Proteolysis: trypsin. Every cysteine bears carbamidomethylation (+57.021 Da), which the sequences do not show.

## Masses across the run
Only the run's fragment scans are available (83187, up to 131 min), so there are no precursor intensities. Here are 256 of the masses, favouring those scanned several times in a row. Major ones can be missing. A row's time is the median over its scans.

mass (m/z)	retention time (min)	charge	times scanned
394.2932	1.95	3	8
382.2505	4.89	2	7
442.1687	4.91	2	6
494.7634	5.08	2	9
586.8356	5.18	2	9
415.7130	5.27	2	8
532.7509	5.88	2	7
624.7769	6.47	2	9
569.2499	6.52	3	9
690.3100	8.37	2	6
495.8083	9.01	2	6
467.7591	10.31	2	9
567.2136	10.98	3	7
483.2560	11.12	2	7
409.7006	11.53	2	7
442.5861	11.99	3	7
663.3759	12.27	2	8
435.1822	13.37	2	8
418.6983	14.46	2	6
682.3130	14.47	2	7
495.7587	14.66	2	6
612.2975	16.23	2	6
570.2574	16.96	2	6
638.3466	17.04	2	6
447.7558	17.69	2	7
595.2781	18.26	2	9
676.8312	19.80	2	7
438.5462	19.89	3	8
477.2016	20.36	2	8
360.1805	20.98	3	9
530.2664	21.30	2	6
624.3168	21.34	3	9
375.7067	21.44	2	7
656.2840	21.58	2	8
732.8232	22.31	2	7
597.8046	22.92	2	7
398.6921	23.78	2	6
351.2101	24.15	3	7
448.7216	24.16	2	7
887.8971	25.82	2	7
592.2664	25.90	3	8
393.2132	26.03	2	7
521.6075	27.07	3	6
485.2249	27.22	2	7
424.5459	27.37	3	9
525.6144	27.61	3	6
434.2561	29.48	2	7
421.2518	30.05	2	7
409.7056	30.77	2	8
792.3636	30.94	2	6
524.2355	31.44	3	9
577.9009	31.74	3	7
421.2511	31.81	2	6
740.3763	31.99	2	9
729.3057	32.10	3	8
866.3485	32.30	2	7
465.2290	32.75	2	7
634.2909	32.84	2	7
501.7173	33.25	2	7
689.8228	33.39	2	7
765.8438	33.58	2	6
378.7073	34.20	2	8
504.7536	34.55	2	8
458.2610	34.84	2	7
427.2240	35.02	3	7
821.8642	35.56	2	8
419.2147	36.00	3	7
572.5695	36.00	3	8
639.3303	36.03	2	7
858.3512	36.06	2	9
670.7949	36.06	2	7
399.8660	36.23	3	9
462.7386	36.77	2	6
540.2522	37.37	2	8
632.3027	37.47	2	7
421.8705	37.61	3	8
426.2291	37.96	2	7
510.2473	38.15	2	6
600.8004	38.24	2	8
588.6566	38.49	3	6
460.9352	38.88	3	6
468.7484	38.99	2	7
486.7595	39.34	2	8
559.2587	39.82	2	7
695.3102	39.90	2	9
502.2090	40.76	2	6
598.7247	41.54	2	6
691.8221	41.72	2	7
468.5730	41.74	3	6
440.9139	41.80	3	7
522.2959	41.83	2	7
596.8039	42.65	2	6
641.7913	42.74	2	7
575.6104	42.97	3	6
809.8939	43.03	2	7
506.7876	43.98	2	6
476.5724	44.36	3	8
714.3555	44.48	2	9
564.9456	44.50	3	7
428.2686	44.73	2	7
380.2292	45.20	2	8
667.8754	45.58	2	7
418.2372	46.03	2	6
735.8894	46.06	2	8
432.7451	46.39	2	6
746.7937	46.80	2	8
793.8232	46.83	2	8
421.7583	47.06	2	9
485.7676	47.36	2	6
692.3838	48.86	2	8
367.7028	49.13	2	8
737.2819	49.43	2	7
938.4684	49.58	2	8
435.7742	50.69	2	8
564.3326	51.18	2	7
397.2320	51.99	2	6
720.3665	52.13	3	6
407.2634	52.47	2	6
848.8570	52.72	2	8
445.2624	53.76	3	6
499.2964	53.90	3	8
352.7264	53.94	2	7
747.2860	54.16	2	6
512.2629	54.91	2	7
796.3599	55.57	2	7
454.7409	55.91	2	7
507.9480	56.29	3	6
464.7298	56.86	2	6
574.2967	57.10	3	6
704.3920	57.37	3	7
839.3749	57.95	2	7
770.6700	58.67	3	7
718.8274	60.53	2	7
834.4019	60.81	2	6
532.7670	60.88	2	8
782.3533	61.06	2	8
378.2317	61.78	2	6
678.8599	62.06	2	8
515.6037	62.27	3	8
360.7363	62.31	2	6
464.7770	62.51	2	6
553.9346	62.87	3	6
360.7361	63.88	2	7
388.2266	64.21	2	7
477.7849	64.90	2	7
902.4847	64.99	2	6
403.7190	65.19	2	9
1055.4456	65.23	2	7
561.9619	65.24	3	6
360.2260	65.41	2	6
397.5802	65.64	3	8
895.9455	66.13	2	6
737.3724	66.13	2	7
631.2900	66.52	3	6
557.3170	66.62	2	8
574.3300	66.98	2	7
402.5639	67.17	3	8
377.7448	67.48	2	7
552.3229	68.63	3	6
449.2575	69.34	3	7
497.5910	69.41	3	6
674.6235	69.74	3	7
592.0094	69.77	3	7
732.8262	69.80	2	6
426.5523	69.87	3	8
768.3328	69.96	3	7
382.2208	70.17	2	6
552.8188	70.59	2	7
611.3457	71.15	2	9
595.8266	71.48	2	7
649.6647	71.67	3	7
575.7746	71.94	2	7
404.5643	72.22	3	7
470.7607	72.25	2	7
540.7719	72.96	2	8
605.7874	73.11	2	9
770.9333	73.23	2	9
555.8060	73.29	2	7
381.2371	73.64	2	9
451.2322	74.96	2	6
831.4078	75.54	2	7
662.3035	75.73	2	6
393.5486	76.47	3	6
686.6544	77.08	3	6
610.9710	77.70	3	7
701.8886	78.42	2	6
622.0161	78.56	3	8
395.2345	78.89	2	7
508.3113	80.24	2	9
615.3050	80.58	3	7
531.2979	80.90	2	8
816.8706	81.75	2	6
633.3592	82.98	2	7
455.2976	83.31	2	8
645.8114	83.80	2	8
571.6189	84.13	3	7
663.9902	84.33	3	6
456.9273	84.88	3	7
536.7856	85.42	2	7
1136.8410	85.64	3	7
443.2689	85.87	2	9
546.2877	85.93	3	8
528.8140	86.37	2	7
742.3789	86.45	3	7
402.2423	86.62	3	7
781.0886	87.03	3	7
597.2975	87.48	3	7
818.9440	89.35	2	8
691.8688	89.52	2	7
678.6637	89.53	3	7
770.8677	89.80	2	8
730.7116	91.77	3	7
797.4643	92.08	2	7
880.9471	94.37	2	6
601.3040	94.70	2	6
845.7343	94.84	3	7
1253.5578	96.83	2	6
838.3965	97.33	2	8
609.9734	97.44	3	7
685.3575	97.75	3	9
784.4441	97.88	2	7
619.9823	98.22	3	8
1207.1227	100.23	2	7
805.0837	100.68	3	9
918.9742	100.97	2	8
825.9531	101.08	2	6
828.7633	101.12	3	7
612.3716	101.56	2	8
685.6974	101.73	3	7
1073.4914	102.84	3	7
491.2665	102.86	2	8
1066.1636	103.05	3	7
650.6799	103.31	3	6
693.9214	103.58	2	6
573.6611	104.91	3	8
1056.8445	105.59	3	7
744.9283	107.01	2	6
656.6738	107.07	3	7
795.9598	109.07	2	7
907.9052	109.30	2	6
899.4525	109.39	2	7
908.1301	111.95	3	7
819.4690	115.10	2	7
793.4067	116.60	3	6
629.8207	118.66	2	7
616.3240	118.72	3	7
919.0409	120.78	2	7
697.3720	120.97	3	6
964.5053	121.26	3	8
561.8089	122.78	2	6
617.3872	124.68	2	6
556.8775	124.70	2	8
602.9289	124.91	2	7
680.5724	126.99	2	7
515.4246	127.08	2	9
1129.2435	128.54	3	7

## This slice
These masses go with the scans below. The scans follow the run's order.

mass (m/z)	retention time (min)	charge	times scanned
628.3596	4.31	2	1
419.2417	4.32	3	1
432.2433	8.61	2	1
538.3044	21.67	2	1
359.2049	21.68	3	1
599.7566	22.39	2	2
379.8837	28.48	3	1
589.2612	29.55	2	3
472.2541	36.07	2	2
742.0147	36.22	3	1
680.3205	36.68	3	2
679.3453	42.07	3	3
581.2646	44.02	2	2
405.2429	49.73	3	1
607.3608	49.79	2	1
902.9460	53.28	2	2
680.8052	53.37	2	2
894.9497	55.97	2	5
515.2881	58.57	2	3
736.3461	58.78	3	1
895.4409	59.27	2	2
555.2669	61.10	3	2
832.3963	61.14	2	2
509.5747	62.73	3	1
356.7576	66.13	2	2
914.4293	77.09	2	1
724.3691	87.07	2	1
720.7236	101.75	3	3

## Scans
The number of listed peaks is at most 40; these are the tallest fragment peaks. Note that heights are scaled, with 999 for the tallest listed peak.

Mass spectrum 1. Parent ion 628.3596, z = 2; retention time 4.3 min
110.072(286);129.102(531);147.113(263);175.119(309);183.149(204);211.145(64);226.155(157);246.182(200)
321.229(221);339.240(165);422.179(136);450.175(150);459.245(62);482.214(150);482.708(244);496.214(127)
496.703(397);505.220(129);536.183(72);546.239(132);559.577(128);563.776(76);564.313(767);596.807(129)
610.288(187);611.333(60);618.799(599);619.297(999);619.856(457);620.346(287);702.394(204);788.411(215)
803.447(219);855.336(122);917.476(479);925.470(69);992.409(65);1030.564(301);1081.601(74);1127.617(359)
Proposed sequence: KPINTSSPQKR (99%)
Interpreted peaks:
y1: 175.119
b2: 226.155
b3-18: 321.229
b3: 339.240
y8^2+: 459.245
y10^2+: 564.313
y6: 702.394
y8: 917.476
y9: 1030.564
b10: 1081.601
y10: 1127.617

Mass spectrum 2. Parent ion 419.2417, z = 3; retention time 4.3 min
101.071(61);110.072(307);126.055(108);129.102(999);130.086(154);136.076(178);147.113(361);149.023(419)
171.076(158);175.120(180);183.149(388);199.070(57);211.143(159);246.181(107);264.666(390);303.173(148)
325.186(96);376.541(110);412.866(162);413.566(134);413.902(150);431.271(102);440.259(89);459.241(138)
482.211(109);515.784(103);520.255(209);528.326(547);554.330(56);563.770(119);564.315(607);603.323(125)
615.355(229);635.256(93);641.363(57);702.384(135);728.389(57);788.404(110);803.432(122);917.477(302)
Same neutral mass as scan 1, at another charge and at about the same time. Shared peaks include that scan's y1, y6, y8, y8^2+ and y10^2+.
Proposed sequence: KPINTSSPQKR (99%)
Interpreted peaks:
imm. Q: 101.071
y1: 175.120
y4^2+: 264.666
internal PIN: 325.186
y10^3+: 376.541
p-17^3+: 413.566
p-17^3+ isotope: 413.902
y3: 431.271
y8^2+: 459.241
y9^2+: 515.784
y4: 528.326
b5: 554.330
y10^2+: 564.315
y5: 615.355
b6: 641.363
y6: 702.384
b7: 728.389
y7: 803.432
y8: 917.477

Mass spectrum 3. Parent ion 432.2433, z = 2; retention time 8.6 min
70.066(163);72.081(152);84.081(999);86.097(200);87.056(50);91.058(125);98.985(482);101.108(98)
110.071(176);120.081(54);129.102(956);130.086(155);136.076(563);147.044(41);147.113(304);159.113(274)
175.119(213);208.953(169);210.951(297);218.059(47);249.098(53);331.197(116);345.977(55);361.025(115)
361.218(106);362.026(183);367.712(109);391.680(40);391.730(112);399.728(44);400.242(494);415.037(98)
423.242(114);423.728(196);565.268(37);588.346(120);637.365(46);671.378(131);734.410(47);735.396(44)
Proposed sequence: KM[Oxidation]NIVSR (70%)
Interpreted peaks:
imm. V: 72.081
imm. K-17: 84.081
imm. L/I: 86.097
imm. N: 87.056
a1: 101.108
y1: 175.119
y3: 361.218
p-64^2+: 400.242
p-18^2+: 423.242
p-17^2+: 423.728
y5: 588.346
y6: 735.396

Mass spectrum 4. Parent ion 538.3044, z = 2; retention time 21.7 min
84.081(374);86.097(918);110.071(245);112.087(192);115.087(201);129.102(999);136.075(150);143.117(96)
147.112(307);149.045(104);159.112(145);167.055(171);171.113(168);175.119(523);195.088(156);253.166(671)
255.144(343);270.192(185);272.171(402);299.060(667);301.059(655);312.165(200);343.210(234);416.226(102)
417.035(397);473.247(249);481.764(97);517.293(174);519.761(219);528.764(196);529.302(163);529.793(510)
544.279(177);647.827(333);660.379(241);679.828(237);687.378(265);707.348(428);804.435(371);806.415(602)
Proposed sequence: LRVYQSGPR (99%)
Interpreted peaks:
imm. L/I: 86.097
imm. R-17: 112.087
imm. Y: 136.075
y1: 175.119
b2-17: 253.166
y2-17: 255.144
b2: 270.192
y2: 272.171
y3-17: 312.165
y4: 416.226
y8-17^2+: 473.247
y8^2+: 481.764
p-18^2+: 529.302
p-17^2+: 529.793
y5: 544.279
b5: 660.379
y6: 707.348
b7: 804.435
y7: 806.415

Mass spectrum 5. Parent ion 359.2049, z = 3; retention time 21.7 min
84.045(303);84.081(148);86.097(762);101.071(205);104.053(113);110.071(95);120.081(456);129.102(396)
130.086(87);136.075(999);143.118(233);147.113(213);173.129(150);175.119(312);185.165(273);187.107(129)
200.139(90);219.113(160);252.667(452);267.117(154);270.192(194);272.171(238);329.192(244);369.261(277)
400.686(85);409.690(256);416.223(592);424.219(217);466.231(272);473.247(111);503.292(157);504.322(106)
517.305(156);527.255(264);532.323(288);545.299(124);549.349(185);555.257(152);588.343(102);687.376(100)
The same neutral mass as scan 4, at another charge and at about the same time. The peaks in common include scan 4's b2, y1, y2 and y4.
Proposed sequence: LRVYQSGPR (99%)
Interpreted peaks:
imm. Q-17: 84.045
imm. L/I: 86.097
imm. Q: 101.071
imm. Y: 136.075
y1: 175.119
b2: 270.192
y2: 272.171
y3: 329.192
b3: 369.261
y4: 416.223
y8-17^2+: 473.247
y5-17: 527.255
b4: 532.323

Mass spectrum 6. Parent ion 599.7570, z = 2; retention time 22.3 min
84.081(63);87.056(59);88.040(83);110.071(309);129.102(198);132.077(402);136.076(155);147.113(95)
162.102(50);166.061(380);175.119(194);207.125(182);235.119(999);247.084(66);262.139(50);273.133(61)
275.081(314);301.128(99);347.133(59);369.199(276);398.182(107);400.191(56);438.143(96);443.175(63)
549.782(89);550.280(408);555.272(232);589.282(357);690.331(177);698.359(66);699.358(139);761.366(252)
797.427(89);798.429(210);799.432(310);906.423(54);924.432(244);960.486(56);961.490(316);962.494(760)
Proposed sequence: NCYATPTEDK (99%)
Interpreted peaks:
imm. K-17: 84.081
a1: 87.056
imm. D: 88.040
y1-18: 129.102
imm. Y: 136.076
y1: 147.113
a2: 247.084
y2: 262.139
b2: 275.081
b3: 438.143
internal PTED: 443.175
y5: 589.282
y6: 690.331
y7: 761.366
y8-18: 906.423
y8: 924.432

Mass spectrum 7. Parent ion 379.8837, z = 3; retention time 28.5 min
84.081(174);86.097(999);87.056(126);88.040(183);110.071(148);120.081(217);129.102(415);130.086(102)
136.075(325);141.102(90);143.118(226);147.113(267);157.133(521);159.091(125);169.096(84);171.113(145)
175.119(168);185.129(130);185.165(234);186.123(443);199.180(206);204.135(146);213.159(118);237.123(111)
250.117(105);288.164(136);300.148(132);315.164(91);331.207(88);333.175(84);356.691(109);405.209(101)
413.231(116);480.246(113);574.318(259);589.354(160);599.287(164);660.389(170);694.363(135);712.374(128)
Proposed sequence: NVVLLGHGGSGK (99%)
Interpreted peaks:
imm. K-17: 84.081
imm. L/I: 86.097
a1: 87.056
imm. H: 110.071
y1-18: 129.102
y1-17: 130.086
y1: 147.113
a2: 186.123
y2: 204.135
y7^2+: 300.148
y8^2+: 356.691
y5: 405.209
y9^2+: 413.231
y7: 599.287
y8-18: 694.363
y8: 712.374

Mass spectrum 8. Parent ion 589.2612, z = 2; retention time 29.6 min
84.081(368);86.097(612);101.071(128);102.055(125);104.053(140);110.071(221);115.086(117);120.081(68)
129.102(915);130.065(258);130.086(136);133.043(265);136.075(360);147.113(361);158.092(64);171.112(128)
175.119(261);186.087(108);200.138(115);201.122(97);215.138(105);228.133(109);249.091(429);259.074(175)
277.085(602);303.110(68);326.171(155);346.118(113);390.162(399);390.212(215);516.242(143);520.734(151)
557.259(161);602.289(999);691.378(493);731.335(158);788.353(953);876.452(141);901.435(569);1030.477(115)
Proposed sequence: M[Oxidation]ELGEPDASGR (99%)
Interpreted peaks:
imm. L/I: 86.097
imm. E: 102.055
imm. M: 104.053
y1-17: 158.092
internal LG: 171.112
y1: 175.119
a2: 249.091
b2-18: 259.074
b2: 277.085
b3-64: 326.171
y4: 390.212
p-64^2+: 557.259
y6: 602.289
y7: 731.335
y8: 788.353
y9: 901.435
y10: 1030.477

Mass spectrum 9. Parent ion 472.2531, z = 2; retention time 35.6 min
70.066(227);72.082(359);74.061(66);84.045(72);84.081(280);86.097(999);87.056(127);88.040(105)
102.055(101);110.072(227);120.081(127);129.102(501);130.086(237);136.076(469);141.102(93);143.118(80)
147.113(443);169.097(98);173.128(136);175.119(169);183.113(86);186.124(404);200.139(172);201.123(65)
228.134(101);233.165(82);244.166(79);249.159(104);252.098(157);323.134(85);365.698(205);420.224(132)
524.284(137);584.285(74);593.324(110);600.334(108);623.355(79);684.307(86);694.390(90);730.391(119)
Proposed sequence: NVHFDAIK (99%)
Interpreted peaks:
imm. V: 72.082
imm. K-17: 84.081
imm. L/I: 86.097
a1: 87.056
imm. D: 88.040
imm. H: 110.072
imm. F: 120.081
y1-18: 129.102
y1-17: 130.086
y1: 147.113
a2: 186.124
y6^2+: 365.698
y5: 593.324
b6: 684.307
y6: 730.391

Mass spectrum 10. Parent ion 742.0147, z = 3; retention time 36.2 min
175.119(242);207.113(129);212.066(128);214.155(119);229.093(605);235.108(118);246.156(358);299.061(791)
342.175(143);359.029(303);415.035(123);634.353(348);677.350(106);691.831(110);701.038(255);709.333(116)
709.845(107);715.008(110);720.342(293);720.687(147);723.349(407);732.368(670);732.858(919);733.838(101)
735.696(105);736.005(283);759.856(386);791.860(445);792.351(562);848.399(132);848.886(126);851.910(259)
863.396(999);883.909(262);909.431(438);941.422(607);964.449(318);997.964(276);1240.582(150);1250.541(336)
Proposed sequence: NNLDAIHDTVHEM[Oxidation]ARDEAR with an M+1 precursor (85%)
Interpreted peaks:
y1: 175.119
b2-17: 212.066
b2: 229.093
y2: 246.156
b3: 342.175
p-64^3+: 720.342
p-17^3+: 736.005
y13-64^2+: 759.856
y13^2+: 791.860
y14^2+: 848.399
y15-64^2+: 851.910
y15^2+: 883.909
y16-64^2+: 909.431
y16^2+: 941.422
y17^2+: 997.964

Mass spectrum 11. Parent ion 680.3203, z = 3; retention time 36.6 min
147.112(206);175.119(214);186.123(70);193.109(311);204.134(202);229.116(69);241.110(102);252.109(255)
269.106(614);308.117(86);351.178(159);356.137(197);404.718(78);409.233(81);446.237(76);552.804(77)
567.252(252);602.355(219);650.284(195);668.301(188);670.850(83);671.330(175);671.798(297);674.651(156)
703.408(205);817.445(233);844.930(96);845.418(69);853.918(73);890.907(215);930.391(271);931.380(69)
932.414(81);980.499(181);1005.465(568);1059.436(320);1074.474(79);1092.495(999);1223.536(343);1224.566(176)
Proposed sequence: HNSVETFDEYNTGKNVGK (99%)
Interpreted peaks:
y1: 147.112
y2-18: 186.123
y2: 204.134
b2: 252.109
y8^2+: 409.233
b5: 567.252
y6: 602.355
b6-18: 650.284
b6: 668.301
p-17^3+: 674.651
y7: 703.408
y8: 817.445
b8: 930.391
y9: 980.499
b9: 1059.436
y11: 1224.566

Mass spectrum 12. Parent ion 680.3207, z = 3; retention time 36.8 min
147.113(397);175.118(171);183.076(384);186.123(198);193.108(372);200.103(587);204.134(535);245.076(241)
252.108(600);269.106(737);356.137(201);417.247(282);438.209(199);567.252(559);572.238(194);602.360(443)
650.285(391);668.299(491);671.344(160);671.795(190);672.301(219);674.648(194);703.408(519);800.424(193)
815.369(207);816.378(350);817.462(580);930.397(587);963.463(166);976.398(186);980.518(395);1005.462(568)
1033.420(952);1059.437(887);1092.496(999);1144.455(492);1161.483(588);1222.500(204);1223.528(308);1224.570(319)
The same precursor as scan 11 and at about the same time. Recurring here: that scan's b6, b8, b9, y1, y2, y6, y7 and y9.
Proposed sequence: HNSVETFDEYNTGKNVGK (99%)
Interpreted peaks:
y1: 147.113
y2-18: 186.123
y2: 204.134
internal DE: 245.076
b2: 252.108
y4: 417.247
b4: 438.209
b5: 567.252
y6: 602.360
b6-18: 650.285
b6: 668.299
p-17^3+: 674.648
y7: 703.408
y8-17: 800.424
b7: 815.369
b8: 930.397
y9: 980.518
b9: 1059.437
b10: 1222.500

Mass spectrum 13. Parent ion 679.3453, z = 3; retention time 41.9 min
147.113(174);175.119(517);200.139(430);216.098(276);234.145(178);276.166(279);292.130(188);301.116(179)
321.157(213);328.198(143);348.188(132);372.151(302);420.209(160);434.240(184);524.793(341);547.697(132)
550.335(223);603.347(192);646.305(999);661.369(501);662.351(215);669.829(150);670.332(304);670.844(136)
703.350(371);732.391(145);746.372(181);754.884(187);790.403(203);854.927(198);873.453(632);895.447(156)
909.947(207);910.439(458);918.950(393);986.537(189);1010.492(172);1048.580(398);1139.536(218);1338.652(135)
Proposed sequence: AKQEAAVAKEDYEAALNSK (99%)
Interpreted peaks:
y1: 147.113
b2: 200.139
y2: 234.145
b3: 328.198
y3: 348.188
y6: 603.347
y12^2+: 669.829
y7: 732.391
y14-17^2+: 746.372
y14^2+: 754.884
y15^2+: 790.403
y16^2+: 854.927
y8: 895.447
y17-18^2+: 909.947
y17-17^2+: 910.439
y17^2+: 918.950
y9: 1010.492
y10: 1139.536
y12: 1338.652

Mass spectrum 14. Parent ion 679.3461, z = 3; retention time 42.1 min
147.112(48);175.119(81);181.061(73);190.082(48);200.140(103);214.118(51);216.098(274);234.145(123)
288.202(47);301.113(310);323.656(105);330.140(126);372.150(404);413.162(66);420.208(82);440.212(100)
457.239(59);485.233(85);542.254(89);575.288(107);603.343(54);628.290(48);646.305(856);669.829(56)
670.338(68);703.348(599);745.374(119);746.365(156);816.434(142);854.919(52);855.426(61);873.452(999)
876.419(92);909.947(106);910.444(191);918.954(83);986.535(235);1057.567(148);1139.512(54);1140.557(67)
The same precursor as scan 13 and at about the same time. Recurring here: that scan's b2, y1, y2, y6, y10, y12^2+, y16^2+ and y17^2+.
Proposed sequence: AKQEAAVAKEDYEAALNSK (90%)
Interpreted peaks:
y1: 147.112
b2: 200.140
y2: 234.145
b4-17: 440.212
b4: 457.239
y6: 603.343
y12^2+: 669.829
y14-17^2+: 746.365
y16^2+: 854.919
y16^2+ isotope: 855.426
y17-18^2+: 909.947
y17-17^2+: 910.444
y17^2+: 918.954
y10: 1139.512

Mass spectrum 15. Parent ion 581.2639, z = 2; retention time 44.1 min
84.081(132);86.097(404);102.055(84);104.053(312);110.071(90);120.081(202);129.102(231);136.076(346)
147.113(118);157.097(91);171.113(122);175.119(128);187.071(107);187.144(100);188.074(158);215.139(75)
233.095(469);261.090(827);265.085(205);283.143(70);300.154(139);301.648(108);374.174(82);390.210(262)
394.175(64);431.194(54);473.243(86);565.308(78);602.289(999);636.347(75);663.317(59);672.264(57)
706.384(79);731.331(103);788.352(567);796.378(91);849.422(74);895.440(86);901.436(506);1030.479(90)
Relative to scan 8, the neutral mass is about 15.99 Da lighter. The peaks in common include scan 8's y1, y4, y6, y7, y8, y9 and y10. Moved by the same mass: scan 8's b2 to 261.090.
Proposed sequence: MELGEPDASGR (99%)
Interpreted peaks:
imm. L/I: 86.097
imm. E: 102.055
imm. M: 104.053
internal LG: 171.113
y1: 175.119
internal GE: 187.071
a2: 233.095
b2: 261.090
internal ELG: 300.154
y6^2+: 301.648
b3: 374.174
y4: 390.210
b4: 431.194
y6: 602.289
y7: 731.331
y8: 788.352
y9: 901.436
y10: 1030.479

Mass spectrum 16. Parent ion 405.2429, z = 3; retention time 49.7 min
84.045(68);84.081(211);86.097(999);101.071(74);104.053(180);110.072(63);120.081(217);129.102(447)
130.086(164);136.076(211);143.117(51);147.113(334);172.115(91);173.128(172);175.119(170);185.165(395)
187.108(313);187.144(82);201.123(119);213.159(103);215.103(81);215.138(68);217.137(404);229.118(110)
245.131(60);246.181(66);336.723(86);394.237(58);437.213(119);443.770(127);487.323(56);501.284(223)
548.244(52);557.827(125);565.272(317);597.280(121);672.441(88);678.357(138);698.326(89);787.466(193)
Proposed sequence: VLDVDGKQLVK (99%)
Interpreted peaks:
imm. Q-17: 84.045
imm. K-17: 84.081
imm. L/I: 86.097
imm. Q: 101.071
y1-18: 129.102
y1-17: 130.086
y1: 147.113
a2: 185.165
internal DV-28: 187.108
internal LD-28: 201.123
b2: 213.159
internal DV: 215.103
internal LD: 229.118
y2: 246.181
y6^2+: 336.723
y7^2+: 394.237
y8^2+: 443.770
y4: 487.323
y9^2+: 501.284
y10^2+: 557.827
y6: 672.441
y7: 787.466

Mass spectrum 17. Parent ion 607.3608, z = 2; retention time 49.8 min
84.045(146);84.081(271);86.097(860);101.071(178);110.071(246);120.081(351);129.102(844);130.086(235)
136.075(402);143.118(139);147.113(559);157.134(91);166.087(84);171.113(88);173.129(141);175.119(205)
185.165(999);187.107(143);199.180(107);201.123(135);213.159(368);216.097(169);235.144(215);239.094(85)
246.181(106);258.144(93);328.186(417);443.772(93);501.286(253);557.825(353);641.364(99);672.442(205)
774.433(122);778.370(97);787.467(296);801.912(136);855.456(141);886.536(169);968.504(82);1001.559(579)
The same neutral mass as scan 16, in a different charge state and at about the same time. Recurring here: scan 16's b2, y1, y2, y6, y7, y8^2+, y9^2+ and y10^2+.
Proposed sequence: VLDVDGKQLVK (99%)
Interpreted peaks:
imm. Q-17: 84.045
imm. K-17: 84.081
imm. L/I: 86.097
imm. Q: 101.071
y1-18: 129.102
y1-17: 130.086
y1: 147.113
a2: 185.165
b2: 213.159
y2: 246.181
b3: 328.186
y8^2+: 443.772
y9^2+: 501.286
y10^2+: 557.825
y6: 672.442
y7: 787.467
b8: 855.456
y8: 886.536
y9: 1001.559

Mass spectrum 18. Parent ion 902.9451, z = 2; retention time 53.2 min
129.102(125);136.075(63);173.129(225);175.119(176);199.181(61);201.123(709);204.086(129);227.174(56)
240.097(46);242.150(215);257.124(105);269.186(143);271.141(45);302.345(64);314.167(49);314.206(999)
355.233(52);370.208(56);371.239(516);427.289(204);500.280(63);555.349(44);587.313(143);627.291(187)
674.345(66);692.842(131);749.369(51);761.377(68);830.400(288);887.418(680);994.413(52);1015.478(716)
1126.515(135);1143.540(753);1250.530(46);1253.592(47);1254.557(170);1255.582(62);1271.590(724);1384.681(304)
Proposed sequence: unknown

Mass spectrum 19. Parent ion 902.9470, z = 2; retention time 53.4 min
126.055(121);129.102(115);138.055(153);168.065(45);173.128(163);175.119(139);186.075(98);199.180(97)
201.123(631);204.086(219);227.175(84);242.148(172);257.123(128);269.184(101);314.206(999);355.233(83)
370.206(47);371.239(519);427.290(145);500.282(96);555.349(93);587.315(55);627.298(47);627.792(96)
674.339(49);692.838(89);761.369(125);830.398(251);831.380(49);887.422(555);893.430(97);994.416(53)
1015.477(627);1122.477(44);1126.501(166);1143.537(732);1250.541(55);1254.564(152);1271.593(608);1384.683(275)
Proposed sequence: unassigned

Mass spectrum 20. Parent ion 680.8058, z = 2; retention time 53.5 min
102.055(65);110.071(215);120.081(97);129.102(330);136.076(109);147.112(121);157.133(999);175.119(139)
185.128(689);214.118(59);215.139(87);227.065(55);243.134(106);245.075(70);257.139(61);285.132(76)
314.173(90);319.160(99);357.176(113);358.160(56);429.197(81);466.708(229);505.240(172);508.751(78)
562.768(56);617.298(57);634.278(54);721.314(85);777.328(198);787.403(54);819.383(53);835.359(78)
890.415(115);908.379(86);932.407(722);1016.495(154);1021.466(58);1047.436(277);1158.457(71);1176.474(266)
Proposed sequence: ALEDPNSQ[Deamidated]WGDK (98%)
Interpreted peaks:
imm. E: 102.055
y1-18: 129.102
y1: 147.112
a2: 157.133
b2: 185.128
internal LE-28: 215.139
internal ED-18: 227.065
internal LE: 243.134
internal ED: 245.075
b3: 314.173
y3: 319.160
internal LED: 358.160
b4: 429.197
y8^2+: 466.708
y4: 505.240
y5: 634.278
y6: 721.314
y7: 835.359
y8: 932.407
y9: 1047.436
y10-18: 1158.457
y10: 1176.474

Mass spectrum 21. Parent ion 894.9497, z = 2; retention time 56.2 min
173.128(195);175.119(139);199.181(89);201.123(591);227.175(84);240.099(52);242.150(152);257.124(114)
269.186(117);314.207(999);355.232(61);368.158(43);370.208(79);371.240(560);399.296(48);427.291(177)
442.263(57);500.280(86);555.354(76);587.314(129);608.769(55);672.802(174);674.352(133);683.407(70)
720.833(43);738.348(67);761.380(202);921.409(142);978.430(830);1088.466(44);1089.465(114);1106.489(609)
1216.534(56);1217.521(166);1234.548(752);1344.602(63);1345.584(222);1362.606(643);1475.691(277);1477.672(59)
Proposed sequence: SLIIQQQGCSSSEPVR (99%)
Interpreted peaks:
a2: 173.128
y1: 175.119
internal LI-28: 199.181
b2: 201.123
internal LI: 227.175
internal IQ: 242.150
internal QQ: 257.124
b3: 314.207
internal IIQ: 355.232
internal IQQ: 370.208
y3: 371.240
a4: 399.296
b4: 427.291
y4: 500.280
b5: 555.354
y5: 587.314
y11-18^2+: 608.769
y12-18^2+: 672.802
y6: 674.352
b6: 683.407
y13^2+: 738.348
y7: 761.380
y8: 921.409
y9: 978.430
y10-17: 1089.465
y10: 1106.489
y11-18: 1216.534
y11-17: 1217.521
y11: 1234.548
y12-18: 1344.602
y12-17: 1345.584
y12: 1362.606
y13: 1475.691

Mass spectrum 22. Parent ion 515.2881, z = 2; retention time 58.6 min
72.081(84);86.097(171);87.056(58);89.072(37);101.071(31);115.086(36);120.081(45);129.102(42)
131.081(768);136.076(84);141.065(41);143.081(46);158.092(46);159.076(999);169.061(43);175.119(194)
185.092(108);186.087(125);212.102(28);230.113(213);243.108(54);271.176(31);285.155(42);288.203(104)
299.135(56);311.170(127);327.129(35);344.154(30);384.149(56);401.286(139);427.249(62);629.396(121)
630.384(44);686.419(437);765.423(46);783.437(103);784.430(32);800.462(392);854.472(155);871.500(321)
Proposed sequence: SAANGIDIIR (99%)
Interpreted peaks:
imm. L/I: 86.097
imm. N: 87.056
internal AA-28: 115.086
a2: 131.081
b2-18: 141.065
internal AA: 143.081
y1-17: 158.092
b2: 159.076
y1: 175.119
internal AN: 186.087
b3-18: 212.102
b3: 230.113
internal ANG: 243.108
y2-17: 271.176
internal NGI: 285.155
y2: 288.203
b4-17: 327.129
b4: 344.154
b5-17: 384.149
y3: 401.286
y8-18^2+: 427.249
y5: 629.396
y6: 686.419
y7-17: 783.437
y7: 800.462
y8-17: 854.472
y8: 871.500

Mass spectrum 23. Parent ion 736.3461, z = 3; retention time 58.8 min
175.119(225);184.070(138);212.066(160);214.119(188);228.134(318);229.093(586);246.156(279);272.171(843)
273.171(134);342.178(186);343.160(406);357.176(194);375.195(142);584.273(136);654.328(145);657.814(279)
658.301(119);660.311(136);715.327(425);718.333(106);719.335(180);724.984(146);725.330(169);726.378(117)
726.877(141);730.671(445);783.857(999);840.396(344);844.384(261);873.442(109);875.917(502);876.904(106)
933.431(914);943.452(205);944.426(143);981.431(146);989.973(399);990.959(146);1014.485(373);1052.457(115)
Proposed sequence: NNLDAIHDTVHEMARDEAR (99%)
Interpreted peaks:
y1: 175.119
b2-17: 212.066
internal NL: 228.134
b2: 229.093
y2: 246.156
b3: 342.178
internal NLD: 343.160
y3: 375.195
y11^2+: 657.814
y12^2+: 715.327
p-17^3+: 730.671
y13^2+: 783.857
y14^2+: 840.396
y15^2+: 875.917
y16^2+: 933.431
y17^2+: 989.973

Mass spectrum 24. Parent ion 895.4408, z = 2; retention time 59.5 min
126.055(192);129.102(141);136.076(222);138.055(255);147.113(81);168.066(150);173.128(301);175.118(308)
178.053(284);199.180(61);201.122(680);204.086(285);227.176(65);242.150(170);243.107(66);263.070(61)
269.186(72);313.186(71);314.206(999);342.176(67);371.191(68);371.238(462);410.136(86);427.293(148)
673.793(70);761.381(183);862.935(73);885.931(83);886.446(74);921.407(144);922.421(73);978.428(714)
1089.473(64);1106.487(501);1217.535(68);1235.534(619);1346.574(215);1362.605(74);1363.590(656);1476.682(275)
Compared with scan 21, the neutral mass is about 0.98 Da heavier. The peaks in common include that scan's b3, b4, y1, y3, y7, y8, y9 and y10. Moved by the same mass: scan 21's y11 to 1235.534, y12 to 1363.590, y13 to 1476.682.
Proposed sequence: SLIIQQ[Deamidated]QGCSSSEPVR (98%)
Interpreted peaks:
a2: 173.128
y1: 175.118
internal LI-28: 199.180
b2: 201.122
internal LI: 227.176
internal IQ: 242.150
b3: 314.206
internal IQQ[Deamidated]: 371.191
y3: 371.238
b4: 427.293
y12-17^2+: 673.793
y7: 761.381
p-18^2+: 886.446
y8: 921.407
y9: 978.428
y10-17: 1089.473
y10: 1106.487
y11-18: 1217.535
y11: 1235.534
y12-17: 1346.574
y12: 1363.590
y13: 1476.682

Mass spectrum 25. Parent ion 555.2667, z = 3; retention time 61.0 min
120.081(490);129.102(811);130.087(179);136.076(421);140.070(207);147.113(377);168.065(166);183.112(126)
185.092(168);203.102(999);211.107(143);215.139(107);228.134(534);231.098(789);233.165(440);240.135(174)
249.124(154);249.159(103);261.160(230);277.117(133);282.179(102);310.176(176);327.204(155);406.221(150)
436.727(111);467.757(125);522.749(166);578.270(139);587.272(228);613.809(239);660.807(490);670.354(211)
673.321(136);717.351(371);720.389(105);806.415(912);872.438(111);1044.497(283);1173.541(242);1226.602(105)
Proposed sequence: TELFEGDAKEYAYK (99%)
Interpreted peaks:
imm. F: 120.081
y1-18: 129.102
y1-17: 130.087
imm. Y: 136.076
y1: 147.113
a2: 203.102
b2: 231.098
internal LF-28: 233.165
internal FE-28: 249.124
internal LF: 261.160
internal FE: 277.117
y2: 310.176
y7^2+: 436.727
y9^2+: 522.749
y10-18^2+: 578.270
y10^2+: 587.272
y11^2+: 660.807
y5: 673.321
y12^2+: 717.351
y9: 1044.497
y10: 1173.541

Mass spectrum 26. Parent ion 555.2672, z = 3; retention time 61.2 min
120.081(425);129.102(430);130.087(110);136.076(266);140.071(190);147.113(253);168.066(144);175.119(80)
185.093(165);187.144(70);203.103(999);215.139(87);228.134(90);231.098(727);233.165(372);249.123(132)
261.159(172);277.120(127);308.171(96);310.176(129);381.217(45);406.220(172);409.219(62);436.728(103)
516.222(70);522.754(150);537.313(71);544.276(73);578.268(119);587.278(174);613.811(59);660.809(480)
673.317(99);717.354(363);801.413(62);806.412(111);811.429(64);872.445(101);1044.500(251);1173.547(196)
The same precursor as scan 25 and at about the same time. The peaks in common include scan 25's y5, y7^2+, y9, y9^2+, y10, y10^2+, y11^2+ and y12^2+.
Proposed sequence: TELFEGDAKEYAYK (99%)
Interpreted peaks:
imm. F: 120.081
y1-18: 129.102
y1-17: 130.087
imm. Y: 136.076
y1: 147.113
a2: 203.103
b2: 231.098
internal LF-28: 233.165
internal FE-28: 249.123
internal LF: 261.159
internal FE: 277.120
y2: 310.176
y3: 381.217
y7^2+: 436.728
y9^2+: 522.754
y4: 544.276
y10-18^2+: 578.268
y10^2+: 587.278
y11^2+: 660.809
y5: 673.317
y12^2+: 717.354
y6: 801.413
y7: 872.445
y9: 1044.500
y10: 1173.547

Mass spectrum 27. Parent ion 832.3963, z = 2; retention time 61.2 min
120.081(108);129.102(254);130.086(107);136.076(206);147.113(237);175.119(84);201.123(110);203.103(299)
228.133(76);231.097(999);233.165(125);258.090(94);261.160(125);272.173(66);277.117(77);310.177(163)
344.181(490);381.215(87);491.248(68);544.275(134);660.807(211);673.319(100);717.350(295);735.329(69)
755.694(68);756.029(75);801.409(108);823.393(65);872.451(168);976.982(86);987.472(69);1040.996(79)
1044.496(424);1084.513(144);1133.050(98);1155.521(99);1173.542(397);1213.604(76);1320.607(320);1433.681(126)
Same neutral mass as scan 25, at another charge and at about the same time. Shared peaks include scan 25's b2, y1, y2, y5, y9, y10, y11^2+ and y12^2+.
Proposed sequence: TELFEGDAKEYAYK (99%)
Interpreted peaks:
imm. F: 120.081
y1-18: 129.102
y1-17: 130.086
imm. Y: 136.076
y1: 147.113
a2: 203.103
b2: 231.097
internal LF-28: 233.165
internal LF: 261.160
internal FE: 277.117
y2: 310.177
b3: 344.181
y3: 381.215
b4: 491.248
y4: 544.275
y11^2+: 660.807
y5: 673.319
y12^2+: 717.350
y6: 801.409
p-18^2+: 823.393
y7: 872.451
y8: 987.472
y9: 1044.496
y10-18: 1155.521
y10: 1173.542
y11: 1320.607
y12: 1433.681

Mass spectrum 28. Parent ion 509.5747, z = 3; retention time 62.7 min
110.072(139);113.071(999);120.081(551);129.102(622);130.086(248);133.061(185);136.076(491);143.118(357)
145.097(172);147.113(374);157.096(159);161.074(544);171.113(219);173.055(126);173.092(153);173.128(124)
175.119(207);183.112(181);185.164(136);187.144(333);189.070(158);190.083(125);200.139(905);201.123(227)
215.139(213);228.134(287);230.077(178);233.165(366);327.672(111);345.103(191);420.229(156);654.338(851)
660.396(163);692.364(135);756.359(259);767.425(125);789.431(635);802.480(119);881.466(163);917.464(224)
Proposed sequence: GMNDDLNIPHCIK (99%)
Interpreted peaks:
imm. H: 110.072
y1-18: 129.102
y1-17: 130.086
y1: 147.113
a2: 161.074
b2: 189.070
y5^2+: 327.672
internal NDD: 345.103
y3: 420.229
y5: 654.338
y6: 767.425
y7: 881.466

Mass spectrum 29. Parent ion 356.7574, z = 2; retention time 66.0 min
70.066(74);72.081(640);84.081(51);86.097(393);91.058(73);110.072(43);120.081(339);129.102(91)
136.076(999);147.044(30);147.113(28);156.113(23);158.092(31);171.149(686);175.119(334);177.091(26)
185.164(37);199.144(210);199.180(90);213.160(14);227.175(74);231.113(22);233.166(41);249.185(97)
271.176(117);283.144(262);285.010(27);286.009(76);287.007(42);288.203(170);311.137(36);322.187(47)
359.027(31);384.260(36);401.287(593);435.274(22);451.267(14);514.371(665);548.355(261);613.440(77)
Proposed sequence: not identified

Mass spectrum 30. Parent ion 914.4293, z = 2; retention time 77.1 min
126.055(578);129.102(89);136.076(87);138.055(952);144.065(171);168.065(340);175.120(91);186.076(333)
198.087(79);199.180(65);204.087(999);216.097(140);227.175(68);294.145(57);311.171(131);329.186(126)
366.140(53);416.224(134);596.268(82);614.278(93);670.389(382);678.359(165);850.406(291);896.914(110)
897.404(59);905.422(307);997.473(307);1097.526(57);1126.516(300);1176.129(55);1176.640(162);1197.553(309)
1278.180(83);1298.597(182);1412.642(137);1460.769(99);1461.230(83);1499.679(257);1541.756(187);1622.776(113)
Proposed sequence: QSISNTAEFGDYVSGPR (99%)
Interpreted peaks:
imm. Y: 136.076
y1: 175.120
b2-18: 198.087
b2: 216.097
b3-18: 311.171
b3: 329.186
y4: 416.224
b6-17: 614.278
y6: 678.359
y8: 850.406
p-18^2+: 905.422
y9: 997.473
y10: 1126.516
y11: 1197.553
y12: 1298.597
b13: 1412.642
b14: 1499.679

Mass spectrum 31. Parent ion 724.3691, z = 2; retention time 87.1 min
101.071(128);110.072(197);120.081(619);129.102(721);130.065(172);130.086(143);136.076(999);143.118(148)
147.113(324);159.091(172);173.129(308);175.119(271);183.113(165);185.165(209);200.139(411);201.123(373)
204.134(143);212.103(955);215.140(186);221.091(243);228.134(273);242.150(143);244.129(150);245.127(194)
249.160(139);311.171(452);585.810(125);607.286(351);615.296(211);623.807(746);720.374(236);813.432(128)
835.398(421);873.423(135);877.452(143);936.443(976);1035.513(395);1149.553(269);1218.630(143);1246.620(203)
Proposed sequence: LSPNVTDITEMAR with an M+1 precursor (99%)
Interpreted peaks:
a2: 173.129
y1: 175.119
b2-18: 183.113
b2: 201.123
internal PNV: 311.171
y5: 607.286
y11-17^2+: 615.296
y11^2+: 623.807
y6: 720.374
y7: 835.398
y8: 936.443
y9: 1035.513
y10: 1149.553

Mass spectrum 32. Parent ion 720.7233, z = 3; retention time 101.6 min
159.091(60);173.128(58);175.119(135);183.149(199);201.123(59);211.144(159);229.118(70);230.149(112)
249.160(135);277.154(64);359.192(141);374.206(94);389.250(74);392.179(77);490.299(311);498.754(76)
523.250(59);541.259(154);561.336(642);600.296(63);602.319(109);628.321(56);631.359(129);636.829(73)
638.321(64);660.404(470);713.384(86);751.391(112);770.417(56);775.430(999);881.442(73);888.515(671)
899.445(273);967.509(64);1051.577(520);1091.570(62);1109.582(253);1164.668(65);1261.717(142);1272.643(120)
Proposed sequence: TKEPGSLGEPLYLDVATTLR (99%)
Interpreted peaks:
internal SL-28: 173.128
y1: 175.119
internal PL-28: 183.149
internal SL: 201.123
internal PL: 211.144
internal LD: 229.118
b2: 230.149
internal LY-28: 249.160
internal LY: 277.154
b3: 359.192
internal PLY: 374.206
y3: 389.250
internal YLD: 392.179
y4: 490.299
b10^2+: 498.754
internal PGSLGE: 541.259
y5: 561.336
b6: 600.296
internal PLYLD: 602.319
b12-17^2+: 628.321
y11^2+: 631.359
b12^2+: 636.829
y6: 660.404
b7: 713.384
y7: 775.430
b9-18: 881.442
y8: 888.515
b9: 899.445
y9: 1051.577
b11-18: 1091.570
b11: 1109.582
y10: 1164.668
y11: 1261.717
b12: 1272.643

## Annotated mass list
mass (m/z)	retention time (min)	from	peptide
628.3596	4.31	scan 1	KPINTSSPQKR
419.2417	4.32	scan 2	KPINTSSPQKR
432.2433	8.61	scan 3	KM[Oxidation]NIVSR (uncertain)
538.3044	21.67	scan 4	LRVYQSGPR
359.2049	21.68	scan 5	LRVYQSGPR
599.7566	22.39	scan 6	NCYATPTEDK
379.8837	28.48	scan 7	NVVLLGHGGSGK
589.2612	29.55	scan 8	M[Oxidation]ELGEPDASGR
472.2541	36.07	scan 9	NVHFDAIK
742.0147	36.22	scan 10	NNLDAIHDTVHEM[Oxidation]ARDEAR with an M+1 precursor
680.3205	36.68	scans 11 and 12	HNSVETFDEYNTGKNVGK
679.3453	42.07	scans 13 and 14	AKQEAAVAKEDYEAALNSK
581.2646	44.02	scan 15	MELGEPDASGR
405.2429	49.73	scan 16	VLDVDGKQLVK
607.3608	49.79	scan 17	VLDVDGKQLVK
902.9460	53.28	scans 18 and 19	unassigned
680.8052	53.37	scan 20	ALEDPNSQ[Deamidated]WGDK
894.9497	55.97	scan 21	SLIIQQQGCSSSEPVR
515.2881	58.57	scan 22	SAANGIDIIR
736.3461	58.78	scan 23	NNLDAIHDTVHEMARDEAR
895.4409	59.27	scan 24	SLIIQQ[Deamidated]QGCSSSEPVR
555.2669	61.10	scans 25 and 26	TELFEGDAKEYAYK
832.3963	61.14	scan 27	TELFEGDAKEYAYK
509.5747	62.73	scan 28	GMNDDLNIPHCIK
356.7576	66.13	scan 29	unassigned
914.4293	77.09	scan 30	QSISNTAEFGDYVSGPR
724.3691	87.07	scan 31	LSPNVTDITEMAR with an M+1 precursor
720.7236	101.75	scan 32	TKEPGSLGEPLYLDVATTLR